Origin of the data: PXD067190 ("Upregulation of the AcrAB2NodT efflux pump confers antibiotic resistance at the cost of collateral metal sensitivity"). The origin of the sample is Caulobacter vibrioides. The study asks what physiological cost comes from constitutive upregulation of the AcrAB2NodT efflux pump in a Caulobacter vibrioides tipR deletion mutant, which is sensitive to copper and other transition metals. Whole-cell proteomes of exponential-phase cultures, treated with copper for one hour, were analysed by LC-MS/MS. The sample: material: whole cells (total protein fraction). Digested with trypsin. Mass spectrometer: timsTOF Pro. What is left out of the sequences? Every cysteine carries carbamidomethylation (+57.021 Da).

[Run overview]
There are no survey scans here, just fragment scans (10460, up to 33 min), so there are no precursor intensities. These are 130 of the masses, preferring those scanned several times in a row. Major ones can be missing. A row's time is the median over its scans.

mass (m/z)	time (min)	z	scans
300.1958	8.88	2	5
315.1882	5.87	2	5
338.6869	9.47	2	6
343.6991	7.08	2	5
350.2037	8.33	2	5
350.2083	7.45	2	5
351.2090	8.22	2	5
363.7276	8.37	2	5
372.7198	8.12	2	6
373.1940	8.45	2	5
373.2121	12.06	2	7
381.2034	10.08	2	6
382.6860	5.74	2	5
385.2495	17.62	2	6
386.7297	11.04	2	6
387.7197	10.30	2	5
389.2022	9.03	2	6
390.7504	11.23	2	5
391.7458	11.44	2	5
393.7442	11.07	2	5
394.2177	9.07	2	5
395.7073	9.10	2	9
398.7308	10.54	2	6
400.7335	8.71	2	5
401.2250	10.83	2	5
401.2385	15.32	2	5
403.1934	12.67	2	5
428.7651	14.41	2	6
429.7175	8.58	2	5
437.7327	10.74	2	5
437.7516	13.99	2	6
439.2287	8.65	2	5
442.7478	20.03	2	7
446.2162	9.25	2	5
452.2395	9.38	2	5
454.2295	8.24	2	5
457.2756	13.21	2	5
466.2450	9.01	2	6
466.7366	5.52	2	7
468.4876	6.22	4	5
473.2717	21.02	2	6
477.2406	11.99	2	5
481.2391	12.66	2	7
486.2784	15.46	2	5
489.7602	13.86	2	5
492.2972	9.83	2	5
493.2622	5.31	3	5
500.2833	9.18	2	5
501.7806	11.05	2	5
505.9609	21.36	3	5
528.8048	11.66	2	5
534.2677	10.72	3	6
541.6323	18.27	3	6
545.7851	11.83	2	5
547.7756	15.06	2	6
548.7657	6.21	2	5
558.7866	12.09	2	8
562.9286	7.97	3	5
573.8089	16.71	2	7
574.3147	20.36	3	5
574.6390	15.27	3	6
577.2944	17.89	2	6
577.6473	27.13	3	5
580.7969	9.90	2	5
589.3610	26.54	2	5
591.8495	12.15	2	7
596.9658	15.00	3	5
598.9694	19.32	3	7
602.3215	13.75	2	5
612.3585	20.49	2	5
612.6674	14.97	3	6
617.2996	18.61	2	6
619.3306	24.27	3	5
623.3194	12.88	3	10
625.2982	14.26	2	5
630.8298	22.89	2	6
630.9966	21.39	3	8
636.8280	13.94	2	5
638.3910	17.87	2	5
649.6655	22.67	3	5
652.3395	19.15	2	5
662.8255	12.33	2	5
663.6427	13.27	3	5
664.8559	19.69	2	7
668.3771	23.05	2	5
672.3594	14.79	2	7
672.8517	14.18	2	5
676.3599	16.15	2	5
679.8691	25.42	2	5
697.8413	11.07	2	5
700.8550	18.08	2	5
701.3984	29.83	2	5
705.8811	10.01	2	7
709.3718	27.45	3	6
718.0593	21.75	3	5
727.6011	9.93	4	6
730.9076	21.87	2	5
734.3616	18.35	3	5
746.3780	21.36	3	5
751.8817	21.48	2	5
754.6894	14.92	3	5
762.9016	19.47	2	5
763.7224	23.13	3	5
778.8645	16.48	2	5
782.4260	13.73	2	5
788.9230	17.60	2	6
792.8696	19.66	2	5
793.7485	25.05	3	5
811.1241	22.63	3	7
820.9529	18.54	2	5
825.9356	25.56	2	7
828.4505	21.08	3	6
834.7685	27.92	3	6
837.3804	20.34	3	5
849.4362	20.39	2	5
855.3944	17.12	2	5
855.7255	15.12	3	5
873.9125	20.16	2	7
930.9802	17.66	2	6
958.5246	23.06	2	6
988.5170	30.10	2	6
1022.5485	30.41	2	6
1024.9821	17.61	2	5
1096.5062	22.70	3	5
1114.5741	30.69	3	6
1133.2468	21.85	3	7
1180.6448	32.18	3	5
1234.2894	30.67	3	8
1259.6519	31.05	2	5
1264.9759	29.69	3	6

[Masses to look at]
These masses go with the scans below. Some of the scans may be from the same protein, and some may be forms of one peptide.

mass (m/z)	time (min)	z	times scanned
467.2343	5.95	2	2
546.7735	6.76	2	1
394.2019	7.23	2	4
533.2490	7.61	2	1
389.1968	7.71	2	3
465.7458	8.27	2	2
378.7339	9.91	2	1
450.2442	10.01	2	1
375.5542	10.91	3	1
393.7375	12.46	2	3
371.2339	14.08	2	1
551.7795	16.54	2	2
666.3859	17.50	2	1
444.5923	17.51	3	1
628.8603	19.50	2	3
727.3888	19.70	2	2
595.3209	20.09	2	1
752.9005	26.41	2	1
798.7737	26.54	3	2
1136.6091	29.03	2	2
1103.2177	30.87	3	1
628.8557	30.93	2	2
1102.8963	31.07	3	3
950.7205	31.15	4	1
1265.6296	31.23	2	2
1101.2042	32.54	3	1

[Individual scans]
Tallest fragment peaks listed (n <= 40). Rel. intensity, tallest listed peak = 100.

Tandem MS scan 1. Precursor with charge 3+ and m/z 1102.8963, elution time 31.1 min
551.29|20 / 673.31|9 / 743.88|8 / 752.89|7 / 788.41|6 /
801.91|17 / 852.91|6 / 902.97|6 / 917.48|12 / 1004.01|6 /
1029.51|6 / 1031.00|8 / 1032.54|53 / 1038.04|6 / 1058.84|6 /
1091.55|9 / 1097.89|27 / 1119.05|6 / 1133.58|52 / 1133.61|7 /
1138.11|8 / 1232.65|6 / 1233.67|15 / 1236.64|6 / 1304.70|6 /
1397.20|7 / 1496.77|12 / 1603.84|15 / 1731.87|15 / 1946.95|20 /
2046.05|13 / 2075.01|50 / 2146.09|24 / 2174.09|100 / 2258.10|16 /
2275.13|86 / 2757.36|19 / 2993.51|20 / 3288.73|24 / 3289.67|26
Ions assigned: 551.29 -> y5+ | 1032.54 -> y10+ | 1133.58 -> y11+ +T | 1232.65 -> y12+ +V | 788.41 -> y16++ | 852.91 -> y17++ +E | 2046.05 -> y20+ +LEV | 1397.20 -> y26++ | 2993.51 -> y28+ +SL | 801.91 -> b14++ | 1731.87 -> b15+ +E | 1946.95 -> b17+ +TN | 2075.01 -> b19+ +GA | 2174.09 -> b20+ +V | 2275.13 -> b21+ +T | 917.48 -> y9-H2O+ | 743.88 -> b13-NH3++ | 1029.51 -> b19-NH3++ | 2258.10 -> b21-NH3+ | 2146.09 -> a20+
Rank 1: QGQSLDYDKLILEVETNGAVTPVDAVAYAAR, 90%
Source protein: DNA-directed RNA polymerase subunit alpha (rpoA, Q9A8S9)

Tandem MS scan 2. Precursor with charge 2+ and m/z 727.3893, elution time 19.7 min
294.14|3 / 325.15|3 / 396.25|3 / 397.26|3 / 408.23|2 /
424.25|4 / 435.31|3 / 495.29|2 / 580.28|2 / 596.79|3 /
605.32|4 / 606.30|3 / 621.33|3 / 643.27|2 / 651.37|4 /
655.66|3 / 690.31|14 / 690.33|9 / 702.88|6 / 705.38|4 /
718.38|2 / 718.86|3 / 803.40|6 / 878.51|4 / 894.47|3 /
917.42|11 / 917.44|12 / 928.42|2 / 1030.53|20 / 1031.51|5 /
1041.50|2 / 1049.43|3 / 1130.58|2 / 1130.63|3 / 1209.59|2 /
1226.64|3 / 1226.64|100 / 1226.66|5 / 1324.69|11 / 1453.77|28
Ions assigned: 690.31 -> y6+ | 803.40 -> y7+ +L | 917.44 -> y8+ +N | 1030.53 -> y9+ +I | 1226.64 -> y11+ +PV | 424.25 -> b5+ | 878.51 -> b9+ | 718.38 -> precursor-H2O++ | 1453.77 -> precursor+
Rank 1: AGVPVINLNQDASR, 90%
Source protein: Carboxypeptidase Q (CC_2544, Q9A5A8)

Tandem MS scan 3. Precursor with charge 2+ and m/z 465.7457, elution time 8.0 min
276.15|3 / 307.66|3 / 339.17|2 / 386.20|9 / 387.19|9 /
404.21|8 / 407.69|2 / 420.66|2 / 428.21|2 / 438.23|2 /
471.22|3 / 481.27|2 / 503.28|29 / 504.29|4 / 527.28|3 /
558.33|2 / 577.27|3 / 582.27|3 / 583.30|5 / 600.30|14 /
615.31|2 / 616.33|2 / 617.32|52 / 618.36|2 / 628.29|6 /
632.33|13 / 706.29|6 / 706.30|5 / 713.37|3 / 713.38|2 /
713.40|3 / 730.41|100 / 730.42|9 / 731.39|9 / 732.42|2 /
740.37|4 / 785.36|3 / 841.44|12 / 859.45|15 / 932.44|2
Ions assigned: no ion series assigned
Rank 1: unknown

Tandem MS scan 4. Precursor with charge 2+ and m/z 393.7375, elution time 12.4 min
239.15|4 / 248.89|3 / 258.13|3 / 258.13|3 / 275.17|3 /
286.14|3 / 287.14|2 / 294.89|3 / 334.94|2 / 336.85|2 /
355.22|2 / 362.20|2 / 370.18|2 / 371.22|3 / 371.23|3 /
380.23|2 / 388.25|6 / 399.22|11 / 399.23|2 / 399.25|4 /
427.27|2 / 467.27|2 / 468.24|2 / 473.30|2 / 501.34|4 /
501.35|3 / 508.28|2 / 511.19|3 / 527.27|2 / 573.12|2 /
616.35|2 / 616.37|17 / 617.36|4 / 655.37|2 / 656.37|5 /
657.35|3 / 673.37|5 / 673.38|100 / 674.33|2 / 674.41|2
Ions assigned: 275.17 -> y2+ +QK | 388.25 -> y3+ +I | 501.34 -> y4+ +L | 616.37 -> y5+ +D | 673.38 -> y6+ +G | 286.14 -> b3+ +IGD | 399.23 -> b4+ +L | 371.23 -> y3-NH3+ | 655.37 -> y6-H2O+ | 656.37 -> y6-NH3+
Rank 1: IGDLIQK, 99%
Source protein: DNA-directed RNA polymerase subunit alpha (rpoA, Q9A8S9)

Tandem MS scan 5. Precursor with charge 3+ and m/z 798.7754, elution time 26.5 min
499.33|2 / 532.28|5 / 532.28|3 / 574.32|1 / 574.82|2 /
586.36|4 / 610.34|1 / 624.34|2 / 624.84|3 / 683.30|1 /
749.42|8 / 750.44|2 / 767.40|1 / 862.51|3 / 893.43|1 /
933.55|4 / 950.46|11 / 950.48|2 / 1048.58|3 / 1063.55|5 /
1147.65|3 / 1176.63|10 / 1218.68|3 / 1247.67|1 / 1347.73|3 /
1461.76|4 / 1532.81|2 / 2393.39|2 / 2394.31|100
Ions assigned: 499.33 -> y4+ | 586.36 -> y5+ +S | 749.42 -> y6+ +Y | 862.51 -> y7+ +L | 933.55 -> y8+ +A | 1048.58 -> y9+ +D | 1147.65 -> y10+ +V | 574.32 -> y10++ | 1218.68 -> y11+ +A | 683.30 -> b6+ | 950.46 -> b9+ +PIG | 1063.55 -> b10+ +L | 532.28 -> b10++ | 1176.63 -> b11+ +I | 1247.67 -> b12+ +A | 624.34 -> b12++ | 1461.76 -> b14+ +VD | 1532.81 -> b15+ +A | 2394.31 -> precursor+ | 624.84 -> b12++ iso1
Rank 1: NRPEDAPIGLIAVDALYSPVKR, 99%
Source protein: DNA-directed RNA polymerase subunit alpha (rpoA, Q9A8S9)

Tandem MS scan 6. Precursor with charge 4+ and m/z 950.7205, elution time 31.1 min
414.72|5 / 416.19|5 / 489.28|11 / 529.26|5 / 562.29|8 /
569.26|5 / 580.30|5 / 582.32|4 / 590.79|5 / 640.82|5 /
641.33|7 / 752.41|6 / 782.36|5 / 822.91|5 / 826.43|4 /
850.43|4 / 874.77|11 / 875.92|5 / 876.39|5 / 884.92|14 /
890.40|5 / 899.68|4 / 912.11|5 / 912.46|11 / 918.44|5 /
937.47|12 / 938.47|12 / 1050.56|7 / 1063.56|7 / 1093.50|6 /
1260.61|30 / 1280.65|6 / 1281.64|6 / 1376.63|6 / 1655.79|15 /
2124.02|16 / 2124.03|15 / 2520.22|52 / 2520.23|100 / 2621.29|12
Ions assigned: 489.28 -> y5+ | 1093.50 -> y10+ | 884.92 -> y16++ | 2124.03 -> y19+ +EIL | 2520.23 -> y23+ | 1260.61 -> y23++ | 2621.29 -> y24+ +T | 580.30 -> b7+ | 937.47 -> b11+ | 1050.56 -> b12+ +I | 1280.65 -> b14+ +ET | 875.92 -> y16-H2O++ | 876.39 -> y16-NH3++ | 562.29 -> b7-H2O+ | 938.47 -> b11+ iso1 | 1281.64 -> b14+ iso1
Rank 1: ATGPGPVTAGQIETPADIEILNPDHVLCTLDDGASVR, 90%
Source protein: DNA-directed RNA polymerase subunit alpha (rpoA, Q9A8S9)

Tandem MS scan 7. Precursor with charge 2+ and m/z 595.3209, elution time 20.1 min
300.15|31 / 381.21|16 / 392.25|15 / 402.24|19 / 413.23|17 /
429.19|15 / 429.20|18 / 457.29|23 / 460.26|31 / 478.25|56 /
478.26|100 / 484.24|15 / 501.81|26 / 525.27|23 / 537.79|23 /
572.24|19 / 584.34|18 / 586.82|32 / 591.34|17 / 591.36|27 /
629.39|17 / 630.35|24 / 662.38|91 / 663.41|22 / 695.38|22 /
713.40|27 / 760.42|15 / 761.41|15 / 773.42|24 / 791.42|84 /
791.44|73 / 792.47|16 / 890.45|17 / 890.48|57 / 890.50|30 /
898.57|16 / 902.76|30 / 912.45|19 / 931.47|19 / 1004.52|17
Ions assigned: 381.21 -> y3+ +YAK | 478.26 -> y4+ +P | 591.36 -> y5+ +L | 662.38 -> y6+ +A | 791.44 -> y7+ +E | 890.50 -> y8+ +V | 773.42 -> y7-H2O+ | 586.82 -> precursor-NH3++
Rank 1: GELVEALPYAK, 99%
Source protein: Putative acyl-CoA synthetase CCNA_01223 (CCNA_01223, A0A0H3C605)

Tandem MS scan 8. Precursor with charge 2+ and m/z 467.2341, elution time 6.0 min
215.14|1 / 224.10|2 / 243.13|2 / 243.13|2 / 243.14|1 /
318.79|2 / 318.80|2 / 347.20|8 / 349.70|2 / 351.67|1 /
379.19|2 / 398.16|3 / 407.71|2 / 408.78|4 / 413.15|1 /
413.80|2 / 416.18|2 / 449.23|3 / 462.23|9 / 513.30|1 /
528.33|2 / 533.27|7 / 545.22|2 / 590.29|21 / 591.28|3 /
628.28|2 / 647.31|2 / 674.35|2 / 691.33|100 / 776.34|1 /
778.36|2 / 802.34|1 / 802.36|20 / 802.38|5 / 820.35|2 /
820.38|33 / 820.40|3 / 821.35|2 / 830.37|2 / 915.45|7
Ions assigned: 347.20 -> y3+ +ATR | 462.23 -> y4+ +D | 533.27 -> y5+ +A | 590.29 -> y6+ +G | 691.33 -> y7+ +T | 820.38 -> y8+ +E | 243.13 -> b2+ +IE | 802.36 -> y8-H2O+ | 215.14 -> a2+
Rank 1: IETGADATR, 99%
Source protein: DNA-directed RNA polymerase subunit alpha (rpoA, Q9A8S9)

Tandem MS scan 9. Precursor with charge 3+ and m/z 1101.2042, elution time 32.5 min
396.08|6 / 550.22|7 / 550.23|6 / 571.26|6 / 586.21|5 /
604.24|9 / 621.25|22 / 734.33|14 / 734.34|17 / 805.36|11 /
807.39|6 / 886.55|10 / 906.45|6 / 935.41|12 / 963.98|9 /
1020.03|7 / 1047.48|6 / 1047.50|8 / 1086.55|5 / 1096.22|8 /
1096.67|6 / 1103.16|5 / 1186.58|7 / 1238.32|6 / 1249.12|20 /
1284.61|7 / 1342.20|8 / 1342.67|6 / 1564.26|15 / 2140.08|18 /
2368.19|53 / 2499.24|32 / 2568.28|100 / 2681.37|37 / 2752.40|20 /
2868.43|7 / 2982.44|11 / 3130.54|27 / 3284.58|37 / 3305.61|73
Ions assigned: no ion series assigned
Rank 1: no reliable match

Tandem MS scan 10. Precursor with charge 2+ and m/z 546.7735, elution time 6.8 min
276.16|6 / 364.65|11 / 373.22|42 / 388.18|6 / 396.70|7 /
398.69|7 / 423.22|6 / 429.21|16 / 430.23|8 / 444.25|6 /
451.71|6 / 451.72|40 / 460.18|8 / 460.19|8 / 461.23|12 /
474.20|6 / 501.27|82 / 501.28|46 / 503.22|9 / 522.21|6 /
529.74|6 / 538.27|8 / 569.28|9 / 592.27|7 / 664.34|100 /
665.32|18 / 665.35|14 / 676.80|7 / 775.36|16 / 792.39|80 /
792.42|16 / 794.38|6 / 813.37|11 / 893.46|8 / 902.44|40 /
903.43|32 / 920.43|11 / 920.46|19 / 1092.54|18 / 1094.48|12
Ions assigned: 276.16 -> y2+ +TR | 373.22 -> y3+ +P | 444.25 -> y4+ +A | 501.28 -> y5+ +G | 664.34 -> y6+ +Y | 792.39 -> y7+ +Q | 396.70 -> y7++ | 920.46 -> y8+ +Q | 429.21 -> b4+ | 592.27 -> b5+ +Y | 775.36 -> y7-NH3+ | 388.18 -> y7-NH3++ | 902.44 -> y8-H2O+ | 903.43 -> y8-NH3+ | 451.72 -> y8-H2O++ | 538.27 -> precursor-NH3++ | 1092.54 -> precursor+
Rank 1: TAQQYGAPTR, 99%
Source protein: UDP-glucose 6-dehydrogenase (CC_2379, Q9A5R8)

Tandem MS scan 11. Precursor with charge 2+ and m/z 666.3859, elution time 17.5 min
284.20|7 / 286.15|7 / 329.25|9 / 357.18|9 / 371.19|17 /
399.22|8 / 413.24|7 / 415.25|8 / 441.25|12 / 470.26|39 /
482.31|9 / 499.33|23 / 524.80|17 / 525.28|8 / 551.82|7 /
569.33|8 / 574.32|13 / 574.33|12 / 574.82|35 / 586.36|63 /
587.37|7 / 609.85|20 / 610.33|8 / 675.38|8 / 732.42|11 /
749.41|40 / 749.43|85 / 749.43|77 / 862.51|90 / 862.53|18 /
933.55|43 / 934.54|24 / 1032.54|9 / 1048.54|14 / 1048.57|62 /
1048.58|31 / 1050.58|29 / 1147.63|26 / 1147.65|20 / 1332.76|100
Against scan 5, this peptide measures about 1062.55 Da lighter. Recurring here: scan 5's y4+, y5+, y6+, y7+, y8+, y9+, y10+ and y10++. Shifted by that mass: scan 5's b14+ to 399.22 (b4+ here), b15+ to 470.26 (b5+ here).
Ions assigned: 499.33 -> y4+ | 586.36 -> y5+ +S | 749.43 -> y6+ +Y | 862.51 -> y7+ +L | 933.55 -> y8+ +A | 1048.58 -> y9+ +D | 524.80 -> y9++ | 1147.65 -> y10+ +V | 574.33 -> y10++ | 609.85 -> y11++ +A | 284.20 -> b3+ +IAV | 399.22 -> b4+ +D | 470.26 -> b5+ +A | 482.31 -> y4-NH3+ | 569.33 -> y5-NH3+ | 732.42 -> y6-NH3+
Rank 1: IAVDALYSPVKR, 99%
Source protein: DNA-directed RNA polymerase subunit alpha (rpoA, Q9A8S9)

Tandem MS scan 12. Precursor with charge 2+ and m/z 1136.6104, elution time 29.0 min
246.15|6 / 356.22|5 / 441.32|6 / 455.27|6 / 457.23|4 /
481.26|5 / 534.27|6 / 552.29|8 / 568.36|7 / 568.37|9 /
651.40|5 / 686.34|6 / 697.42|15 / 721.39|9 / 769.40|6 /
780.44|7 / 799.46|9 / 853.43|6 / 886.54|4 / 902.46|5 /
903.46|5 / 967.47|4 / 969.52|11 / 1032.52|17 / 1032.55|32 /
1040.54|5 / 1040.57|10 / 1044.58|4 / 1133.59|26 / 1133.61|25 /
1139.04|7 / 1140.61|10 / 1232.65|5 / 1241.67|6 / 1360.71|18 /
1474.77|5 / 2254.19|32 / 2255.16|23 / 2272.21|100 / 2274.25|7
Compared with scan 1, this peptide measures about 1034.46 Da lighter. Recurring here: scan 1's y10+, y11+ and y12+. Moved by the same mass: that scan's b15+ to 697.42 (b6+ here), b19+ to 1040.57 (b10+ here).
Ions assigned: 246.15 -> y2+ +AR | 721.39 -> y7+ | 1032.55 -> y10+ +PVD | 1133.59 -> y11+ +T | 1232.65 -> y12+ +V | 1360.71 -> y14+ +GA | 1474.77 -> y15+ +N | 902.46 -> y18++ +VET | 568.37 -> b5+ | 697.42 -> b6+ +E | 969.52 -> b9+ +TNG | 1040.57 -> b10+ +A | 534.27 -> y5-NH3+ | 780.44 -> b7-H2O+ | 2272.21 -> precursor+ | 356.22 -> int. ILE
Rank 1: LILEVETNGAVTPVDAVAYAAR, 98%
Source protein: DNA-directed RNA polymerase subunit alpha (rpoA, Q9A8S9)

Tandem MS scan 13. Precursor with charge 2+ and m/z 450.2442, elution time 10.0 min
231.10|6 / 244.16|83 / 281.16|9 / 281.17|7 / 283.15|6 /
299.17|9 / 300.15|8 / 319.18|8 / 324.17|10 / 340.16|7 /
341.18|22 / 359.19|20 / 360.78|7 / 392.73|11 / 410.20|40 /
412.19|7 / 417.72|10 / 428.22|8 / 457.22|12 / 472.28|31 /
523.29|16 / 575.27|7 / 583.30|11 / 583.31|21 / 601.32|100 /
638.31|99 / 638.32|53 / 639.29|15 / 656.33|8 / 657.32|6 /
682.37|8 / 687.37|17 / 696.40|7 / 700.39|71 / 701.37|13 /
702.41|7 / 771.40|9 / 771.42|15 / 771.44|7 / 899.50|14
Ions assigned: 244.16 -> y2+ +PK | 359.19 -> y3+ +D | 472.28 -> y4+ +I | 601.32 -> y5+ +E | 700.39 -> y6+ +V | 771.42 -> y7+ +A | 299.17 -> b3+ +QAV | 428.22 -> b4+ +E | 656.33 -> b6+ +ID | 341.18 -> y3-H2O+ | 583.31 -> y5-H2O+ | 682.37 -> y6-H2O+ | 281.16 -> b3-H2O+ | 410.20 -> b4-H2O+ | 523.29 -> b5-H2O+ | 638.32 -> b6-H2O+ | 639.29 -> b6-NH3+ | 300.15 -> int. AVE
Rank 1: QAVEIDPK, 99%
Source protein: Imidazoleglycerol-phosphate dehydratase (hisB, Q9A232)

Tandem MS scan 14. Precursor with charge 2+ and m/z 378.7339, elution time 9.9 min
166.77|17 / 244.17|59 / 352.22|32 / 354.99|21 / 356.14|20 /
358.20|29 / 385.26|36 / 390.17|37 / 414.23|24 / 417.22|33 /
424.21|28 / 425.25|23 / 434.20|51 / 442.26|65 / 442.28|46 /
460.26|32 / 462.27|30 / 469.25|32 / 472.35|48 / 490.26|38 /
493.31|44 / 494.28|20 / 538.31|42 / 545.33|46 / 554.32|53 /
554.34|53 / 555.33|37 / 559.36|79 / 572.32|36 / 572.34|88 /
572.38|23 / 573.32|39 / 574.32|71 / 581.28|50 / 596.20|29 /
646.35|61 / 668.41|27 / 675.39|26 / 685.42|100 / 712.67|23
Ions assigned: 244.17 -> y2+ +PK | 572.34 -> y5+ +LTN | 685.42 -> y6+ +L
Rank 1: ALLTNPK, 55%
Source protein: Ribonuclease D (CA606_16240, A0A290MXQ2), if the peptide is right

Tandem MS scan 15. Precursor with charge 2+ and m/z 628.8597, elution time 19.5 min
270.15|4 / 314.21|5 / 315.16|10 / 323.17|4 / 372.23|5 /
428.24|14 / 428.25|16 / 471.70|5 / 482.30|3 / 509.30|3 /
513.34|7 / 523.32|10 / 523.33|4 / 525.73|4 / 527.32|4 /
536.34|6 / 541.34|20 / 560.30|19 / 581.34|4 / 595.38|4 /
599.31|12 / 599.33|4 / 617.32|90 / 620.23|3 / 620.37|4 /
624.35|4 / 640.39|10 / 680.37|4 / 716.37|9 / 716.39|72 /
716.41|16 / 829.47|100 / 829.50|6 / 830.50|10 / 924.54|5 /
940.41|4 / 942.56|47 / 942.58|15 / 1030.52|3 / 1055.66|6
Ions assigned: 560.30 -> y6+ | 617.32 -> y7+ +G | 716.39 -> y8+ +V | 829.47 -> y9+ +L | 942.56 -> y10+ +L | 1055.66 -> y11+ +I | 315.16 -> b3+ +SNI | 428.25 -> b4+ +L | 541.34 -> b5+ +L | 640.39 -> b6+ +V | 599.31 -> y7-H2O+ | 924.54 -> y10-H2O+ | 523.33 -> b5-H2O+
Rank 1: SNILLVGPTGTGK, 99%
Source protein: ATP-dependent Clp protease ATP-binding subunit ClpX (clpX, P0CAU2)

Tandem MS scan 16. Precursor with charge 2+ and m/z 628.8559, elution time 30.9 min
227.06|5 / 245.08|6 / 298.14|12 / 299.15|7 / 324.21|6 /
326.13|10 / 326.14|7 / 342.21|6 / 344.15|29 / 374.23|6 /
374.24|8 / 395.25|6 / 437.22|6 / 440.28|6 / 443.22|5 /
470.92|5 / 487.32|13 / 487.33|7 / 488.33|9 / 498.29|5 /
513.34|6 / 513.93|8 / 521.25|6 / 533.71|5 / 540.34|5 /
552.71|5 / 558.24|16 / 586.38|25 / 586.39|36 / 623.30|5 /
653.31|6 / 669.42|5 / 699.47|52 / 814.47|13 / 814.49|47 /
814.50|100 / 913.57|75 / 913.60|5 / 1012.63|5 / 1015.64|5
Ions assigned: 374.24 -> y3+ +NIK | 487.32 -> y4+ +L | 586.39 -> y5+ +V | 699.47 -> y6+ +I | 814.50 -> y7+ +D | 913.57 -> y8+ +V | 1012.63 -> y9+ +V | 344.15 -> b3+ +EDV | 443.22 -> b4+ +V | 558.24 -> b5+ +D | 326.13 -> b3-H2O+ | 653.31 -> b6-H2O+
Rank 1: EDVVDIVLNIK, 99%
Source protein: DNA-directed RNA polymerase subunit alpha (rpoA, Q9A8S9)

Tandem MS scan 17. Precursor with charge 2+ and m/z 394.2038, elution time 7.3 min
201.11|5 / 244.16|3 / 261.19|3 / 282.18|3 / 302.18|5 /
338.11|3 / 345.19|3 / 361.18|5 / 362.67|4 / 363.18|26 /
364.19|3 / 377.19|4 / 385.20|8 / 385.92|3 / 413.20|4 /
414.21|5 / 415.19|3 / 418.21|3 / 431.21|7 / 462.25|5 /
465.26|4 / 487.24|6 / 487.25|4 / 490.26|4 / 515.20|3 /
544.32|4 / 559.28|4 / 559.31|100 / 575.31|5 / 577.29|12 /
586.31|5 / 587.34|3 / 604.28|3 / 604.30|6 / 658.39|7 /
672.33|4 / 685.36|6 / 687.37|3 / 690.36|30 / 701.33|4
Ions assigned: 363.18 -> y3+ +SEK | 462.25 -> y4+ +V | 559.31 -> y5+ +P | 690.36 -> y6+ +M | 672.33 -> y6-H2O+ | 385.20 -> precursor-H2O++
Rank 1: PMPVSEK, 95%
Source protein: Transcription termination/antitermination protein NusG (nusG, Q9A3J9)

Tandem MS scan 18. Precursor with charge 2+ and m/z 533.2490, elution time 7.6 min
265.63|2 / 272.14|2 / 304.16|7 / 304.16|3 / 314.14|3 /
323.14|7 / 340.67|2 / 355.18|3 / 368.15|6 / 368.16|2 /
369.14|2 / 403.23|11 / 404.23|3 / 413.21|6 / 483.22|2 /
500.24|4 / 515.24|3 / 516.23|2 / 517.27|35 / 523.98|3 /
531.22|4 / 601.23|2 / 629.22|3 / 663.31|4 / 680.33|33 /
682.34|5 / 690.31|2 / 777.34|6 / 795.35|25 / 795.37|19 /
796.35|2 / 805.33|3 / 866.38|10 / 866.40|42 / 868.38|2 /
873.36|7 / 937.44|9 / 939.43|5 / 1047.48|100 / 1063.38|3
Ions assigned: 304.16 -> y2+ +ER | 403.23 -> y3+ +V | 517.27 -> y4+ +N | 680.33 -> y5+ +Y | 340.67 -> y5++ | 795.37 -> y6+ +D | 866.40 -> y7+ +A | 937.44 -> y8+ +A | 500.24 -> y4-NH3+ | 663.31 -> y5-NH3+ | 777.34 -> y6-H2O+ | 368.16 -> b4-H2O+ | 369.14 -> b4-NH3+ | 531.22 -> b5-H2O+ | 873.36 -> b8-H2O+
Rank 1: QAADYNVER, 99%
Source protein: ATP-dependent Clp protease ATP-binding subunit ClpX (clpX, P0CAU2)

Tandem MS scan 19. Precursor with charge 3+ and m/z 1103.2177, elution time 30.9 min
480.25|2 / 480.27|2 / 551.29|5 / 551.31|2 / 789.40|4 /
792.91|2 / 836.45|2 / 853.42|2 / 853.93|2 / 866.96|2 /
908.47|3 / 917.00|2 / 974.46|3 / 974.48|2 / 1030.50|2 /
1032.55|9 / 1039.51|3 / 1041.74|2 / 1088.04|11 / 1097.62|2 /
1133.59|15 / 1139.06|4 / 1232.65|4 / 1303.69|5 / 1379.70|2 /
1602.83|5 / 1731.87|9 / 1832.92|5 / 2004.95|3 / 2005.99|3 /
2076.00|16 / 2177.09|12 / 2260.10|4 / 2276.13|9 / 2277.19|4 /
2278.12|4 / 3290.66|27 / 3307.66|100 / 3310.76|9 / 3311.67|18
Against scan 1, this peptide measures about 0.96 Da heavier. Shared peaks include scan 1's b15+, y5+, y10+, y11+ and y12+. Shifted by that mass: scan 1's b19+ to 2076.00, b21+ to 2276.13.
Ions assigned: 480.25 -> y4+ | 551.29 -> y5+ +A | 1032.55 -> y10+ | 1133.59 -> y11+ +T | 1232.65 -> y12+ +V | 1303.69 -> y13+ +A | 853.42 -> y17++ | 1602.83 -> b14+ | 1731.87 -> b15+ +E | 1832.92 -> b16+ +T | 974.48 -> b17++ +N[Deamidated] | 2004.95 -> b18+ +G | 2076.00 -> b19+ +A | 1088.04 -> b20++ +V | 2276.13 -> b21+ +T | 792.91 -> b14-H2O++ | 3307.66 -> precursor+
Rank 1: QGQSLDYDKLILEVETN[Deamidated]GAVTPVDAVAYAAR, 90%
Source protein: DNA-directed RNA polymerase subunit alpha (rpoA, Q9A8S9)

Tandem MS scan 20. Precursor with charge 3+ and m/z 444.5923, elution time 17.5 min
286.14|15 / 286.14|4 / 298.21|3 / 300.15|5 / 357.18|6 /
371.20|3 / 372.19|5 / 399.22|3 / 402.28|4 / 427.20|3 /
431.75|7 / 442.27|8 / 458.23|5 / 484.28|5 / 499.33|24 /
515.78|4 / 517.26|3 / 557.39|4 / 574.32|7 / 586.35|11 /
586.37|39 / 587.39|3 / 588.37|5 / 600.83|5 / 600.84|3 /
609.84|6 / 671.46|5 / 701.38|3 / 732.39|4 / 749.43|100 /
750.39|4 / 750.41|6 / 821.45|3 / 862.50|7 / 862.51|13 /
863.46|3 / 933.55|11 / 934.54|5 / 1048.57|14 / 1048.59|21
The same neutral mass as scan 11, in a different charge state and at about the same time. Recurring here: scan 11's b4+, y4+, y5+, y6+, y7+, y8+, y9+ and y10++.
Ions assigned: 402.28 -> y3+ +VKR | 499.33 -> y4+ +P | 586.37 -> y5+ +S | 749.43 -> y6+ +Y | 862.51 -> y7+ +L | 431.75 -> y7++ | 933.55 -> y8+ +A | 1048.59 -> y9+ +D | 574.32 -> y10++ +V | 609.84 -> y11++ +A | 399.22 -> b4+ | 732.39 -> y6-NH3+ | 515.78 -> y9-H2O++ | 600.84 -> y11-H2O++ | 300.15 -> int. DAL | 357.18 -> int. AVDA
Rank 1: IAVDALYSPVKR, 99%
Source protein: DNA-directed RNA polymerase subunit alpha (rpoA, Q9A8S9)

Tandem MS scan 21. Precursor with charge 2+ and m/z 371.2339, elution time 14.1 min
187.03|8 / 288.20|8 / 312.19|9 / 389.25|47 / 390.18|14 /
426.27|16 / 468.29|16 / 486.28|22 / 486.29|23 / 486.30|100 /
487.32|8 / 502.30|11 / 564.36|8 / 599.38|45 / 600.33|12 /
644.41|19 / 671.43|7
Ions assigned: 288.20 -> y2+ +IR | 389.25 -> y3+ +T | 486.30 -> y4+ +P | 599.38 -> y5+ +L | 468.29 -> y4-H2O+
Rank 1: AALPTIR, 99%
Source protein: Phosphoglycerate kinase (pgk, Q9A3F5)

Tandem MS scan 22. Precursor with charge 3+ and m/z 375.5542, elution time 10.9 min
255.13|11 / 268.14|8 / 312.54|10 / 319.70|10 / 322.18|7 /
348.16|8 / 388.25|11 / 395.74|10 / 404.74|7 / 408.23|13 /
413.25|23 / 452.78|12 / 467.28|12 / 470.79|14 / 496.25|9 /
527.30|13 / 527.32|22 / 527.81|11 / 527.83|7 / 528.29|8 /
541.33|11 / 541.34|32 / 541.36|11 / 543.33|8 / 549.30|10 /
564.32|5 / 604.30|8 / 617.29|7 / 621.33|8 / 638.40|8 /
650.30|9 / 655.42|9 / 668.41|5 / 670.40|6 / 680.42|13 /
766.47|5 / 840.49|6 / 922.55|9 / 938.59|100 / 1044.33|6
Ions assigned: 541.34 -> y5+ | 413.25 -> y7++ +QR | 938.59 -> y8+ +L | 527.32 -> y9++ +D | 680.42 -> y6-NH3+ | 404.74 -> y7-NH3++
Rank 1: ADLQRPLVGR, 90%
Source protein: Hypoxanthine phosphoribosyltransferase (B7Z12_13810, A0A258D1T0)

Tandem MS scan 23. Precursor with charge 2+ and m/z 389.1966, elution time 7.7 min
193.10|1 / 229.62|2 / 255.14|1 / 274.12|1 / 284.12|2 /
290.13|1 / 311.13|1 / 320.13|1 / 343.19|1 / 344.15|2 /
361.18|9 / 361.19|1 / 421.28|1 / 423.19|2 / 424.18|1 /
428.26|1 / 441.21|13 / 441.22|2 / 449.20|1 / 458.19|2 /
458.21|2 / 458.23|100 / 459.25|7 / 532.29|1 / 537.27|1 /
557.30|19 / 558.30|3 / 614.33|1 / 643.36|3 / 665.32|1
Ions assigned: 361.18 -> y3+ +ADR | 458.23 -> y4+ +P | 229.62 -> y4++ | 557.30 -> y5+ +V | 441.21 -> y4-NH3+ | 193.10 -> a2+ | 284.12 -> int. PAD
Rank 1: GYVPADR, 95%
Source protein: DNA-directed RNA polymerase subunit alpha (rpoA, Q9A8S9)

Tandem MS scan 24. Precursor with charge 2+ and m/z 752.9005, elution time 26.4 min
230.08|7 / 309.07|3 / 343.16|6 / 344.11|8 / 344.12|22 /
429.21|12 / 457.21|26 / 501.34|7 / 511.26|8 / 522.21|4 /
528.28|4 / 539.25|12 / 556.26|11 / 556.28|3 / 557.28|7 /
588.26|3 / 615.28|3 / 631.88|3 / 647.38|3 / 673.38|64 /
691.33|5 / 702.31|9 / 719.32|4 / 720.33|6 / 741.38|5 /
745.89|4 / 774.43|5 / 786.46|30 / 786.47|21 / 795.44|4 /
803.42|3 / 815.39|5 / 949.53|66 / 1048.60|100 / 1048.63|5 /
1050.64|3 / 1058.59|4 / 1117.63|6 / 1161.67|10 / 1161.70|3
Ions assigned: 501.34 -> y4+ | 673.38 -> y6+ +GD | 786.47 -> y7+ +I | 949.53 -> y8+ +Y | 1048.60 -> y9+ +V | 1161.70 -> y10+ +I | 230.08 -> b2+ +ND | 344.12 -> b3+ +N | 457.21 -> b4+ +I | 556.28 -> b5+ +V | 719.32 -> b6+ +Y | 539.25 -> b5-NH3+ | 702.31 -> b6-NH3+ | 815.39 -> b7-NH3+ | 429.21 -> a4+ | 528.28 -> a5+ | 343.16 -> int. DNI
Rank 1: NDNIVYIGDLIQK, 99%
Source protein: DNA-directed RNA polymerase subunit alpha (rpoA, Q9A8S9)

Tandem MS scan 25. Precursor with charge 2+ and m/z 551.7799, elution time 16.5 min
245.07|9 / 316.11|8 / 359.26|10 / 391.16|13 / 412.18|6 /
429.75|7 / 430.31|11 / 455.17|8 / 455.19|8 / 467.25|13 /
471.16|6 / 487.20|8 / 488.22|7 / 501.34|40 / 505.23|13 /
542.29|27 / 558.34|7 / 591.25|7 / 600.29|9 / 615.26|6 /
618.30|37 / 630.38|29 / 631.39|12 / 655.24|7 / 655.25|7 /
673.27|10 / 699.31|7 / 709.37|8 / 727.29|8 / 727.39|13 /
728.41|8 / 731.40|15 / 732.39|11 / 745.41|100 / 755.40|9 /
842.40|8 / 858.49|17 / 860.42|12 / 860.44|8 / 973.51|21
Ions assigned: 359.26 -> y3+ +LVK | 430.31 -> y4+ +A | 501.34 -> y5+ +A | 630.38 -> y6+ +E | 745.41 -> y7+ +D | 858.49 -> y8+ +L | 429.75 -> y8++ | 973.51 -> y9+ +D | 245.07 -> b2+ +ED | 673.27 -> b6+ | 727.39 -> y7-H2O+ | 455.17 -> b4-H2O+ | 655.25 -> b6-H2O+ | 316.11 -> int. DEA
Rank 1: EDLDEAALVK, 99%
Source protein: ATP-dependent Clp protease ATP-binding subunit ClpX (clpX, P0CAU2)

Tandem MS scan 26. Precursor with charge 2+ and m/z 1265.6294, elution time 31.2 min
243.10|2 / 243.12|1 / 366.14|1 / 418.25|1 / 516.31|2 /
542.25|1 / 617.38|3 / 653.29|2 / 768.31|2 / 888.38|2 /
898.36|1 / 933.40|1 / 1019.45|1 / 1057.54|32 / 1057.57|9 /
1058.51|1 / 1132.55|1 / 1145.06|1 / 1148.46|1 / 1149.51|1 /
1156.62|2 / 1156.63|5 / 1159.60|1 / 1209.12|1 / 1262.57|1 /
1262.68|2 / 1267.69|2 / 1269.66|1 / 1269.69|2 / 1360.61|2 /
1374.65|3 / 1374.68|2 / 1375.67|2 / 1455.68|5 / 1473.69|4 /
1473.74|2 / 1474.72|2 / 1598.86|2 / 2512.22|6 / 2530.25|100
Ions assigned: 516.31 -> y4+ | 1057.54 -> y9+ | 1156.62 -> y10+ +V | 1269.69 -> y11+ +L | 1598.86 -> y14+ +SEI | 243.10 -> b2+ +NQ | 542.25 -> b5+ +GLE | 1019.45 -> b9+ | 1148.46 -> b10+ +E | 1374.65 -> b12+ +IL | 1473.74 -> b13+ +V | 653.29 -> b6-H2O+ | 768.31 -> b7-NH3+ | 2530.25 -> precursor+
Rank 1: NQGLEENFSEILVPTEDVVEIR, 90%
Source protein: Transcription termination/antitermination protein NusG (nusG, Q9A3J9)

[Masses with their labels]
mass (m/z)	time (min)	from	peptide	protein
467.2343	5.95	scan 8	IETGADATR	rpoA
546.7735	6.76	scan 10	TAQQYGAPTR	UDP-glucose 6-dehydrogenase (Q9A5R8)
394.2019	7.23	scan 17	PMPVSEK	nusG
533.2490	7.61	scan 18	QAADYNVER	clpX
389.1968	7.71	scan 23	GYVPADR	rpoA
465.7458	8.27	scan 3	unknown	-
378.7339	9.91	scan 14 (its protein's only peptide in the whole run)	ALLTNPK (uncertain)	Ribonuclease D (A0A290MXQ2), if the peptide is right (rests on one peptide)
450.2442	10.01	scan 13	QAVEIDPK	hisB
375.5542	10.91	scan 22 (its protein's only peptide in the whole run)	ADLQRPLVGR	Hypoxanthine phosphoribosyltransferase (A0A258D1T0) (rests on one peptide)
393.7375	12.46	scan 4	IGDLIQK	rpoA
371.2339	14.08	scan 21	AALPTIR	pgk
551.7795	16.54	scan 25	EDLDEAALVK	clpX
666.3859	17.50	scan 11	IAVDALYSPVKR	rpoA
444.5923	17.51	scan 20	IAVDALYSPVKR	rpoA
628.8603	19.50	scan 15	SNILLVGPTGTGK	clpX
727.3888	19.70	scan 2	AGVPVINLNQDASR	Carboxypeptidase Q (Q9A5A8)
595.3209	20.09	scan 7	GELVEALPYAK	CCNA_01223
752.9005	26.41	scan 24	NDNIVYIGDLIQK	rpoA
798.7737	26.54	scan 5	NRPEDAPIGLIAVDALYSPVKR	rpoA
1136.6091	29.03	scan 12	LILEVETNGAVTPVDAVAYAAR	rpoA
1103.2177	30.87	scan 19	QGQSLDYDKLILEVETN[Deamidated]GAVTPVDAVAYAAR	rpoA
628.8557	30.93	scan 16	EDVVDIVLNIK	rpoA
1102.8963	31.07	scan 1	QGQSLDYDKLILEVETNGAVTPVDAVAYAAR	rpoA
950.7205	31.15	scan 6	ATGPGPVTAGQIETPADIEILNPDHVLCTLDDGASVR	rpoA
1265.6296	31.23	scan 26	NQGLEENFSEILVPTEDVVEIR	nusG
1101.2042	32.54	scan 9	unknown	-

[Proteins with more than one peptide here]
- Scans 1, 4, 5, 6, 8, 11, 12, 16, 19, 20, 23 and 24: 10 peptides of DNA-directed RNA polymerase subunit alpha (rpoA, Q9A8S9). These scans cover residues 17-25, 79-89, 107-143, 153-181, 191-221 and 273-285 of its 338 residues.
- Scans 15, 18 and 25: 3 peptides of ATP-dependent Clp protease ATP-binding subunit ClpX (clpX, P0CAU2). These scans cover residues 112-124, 166-174 and 312-321 of its 420 residues.
- Scans 17 and 26: 2 peptides of Transcription termination/antitermination protein NusG (nusG, Q9A3J9). These scans cover residues 36-57 and 103-109 of its 185 residues.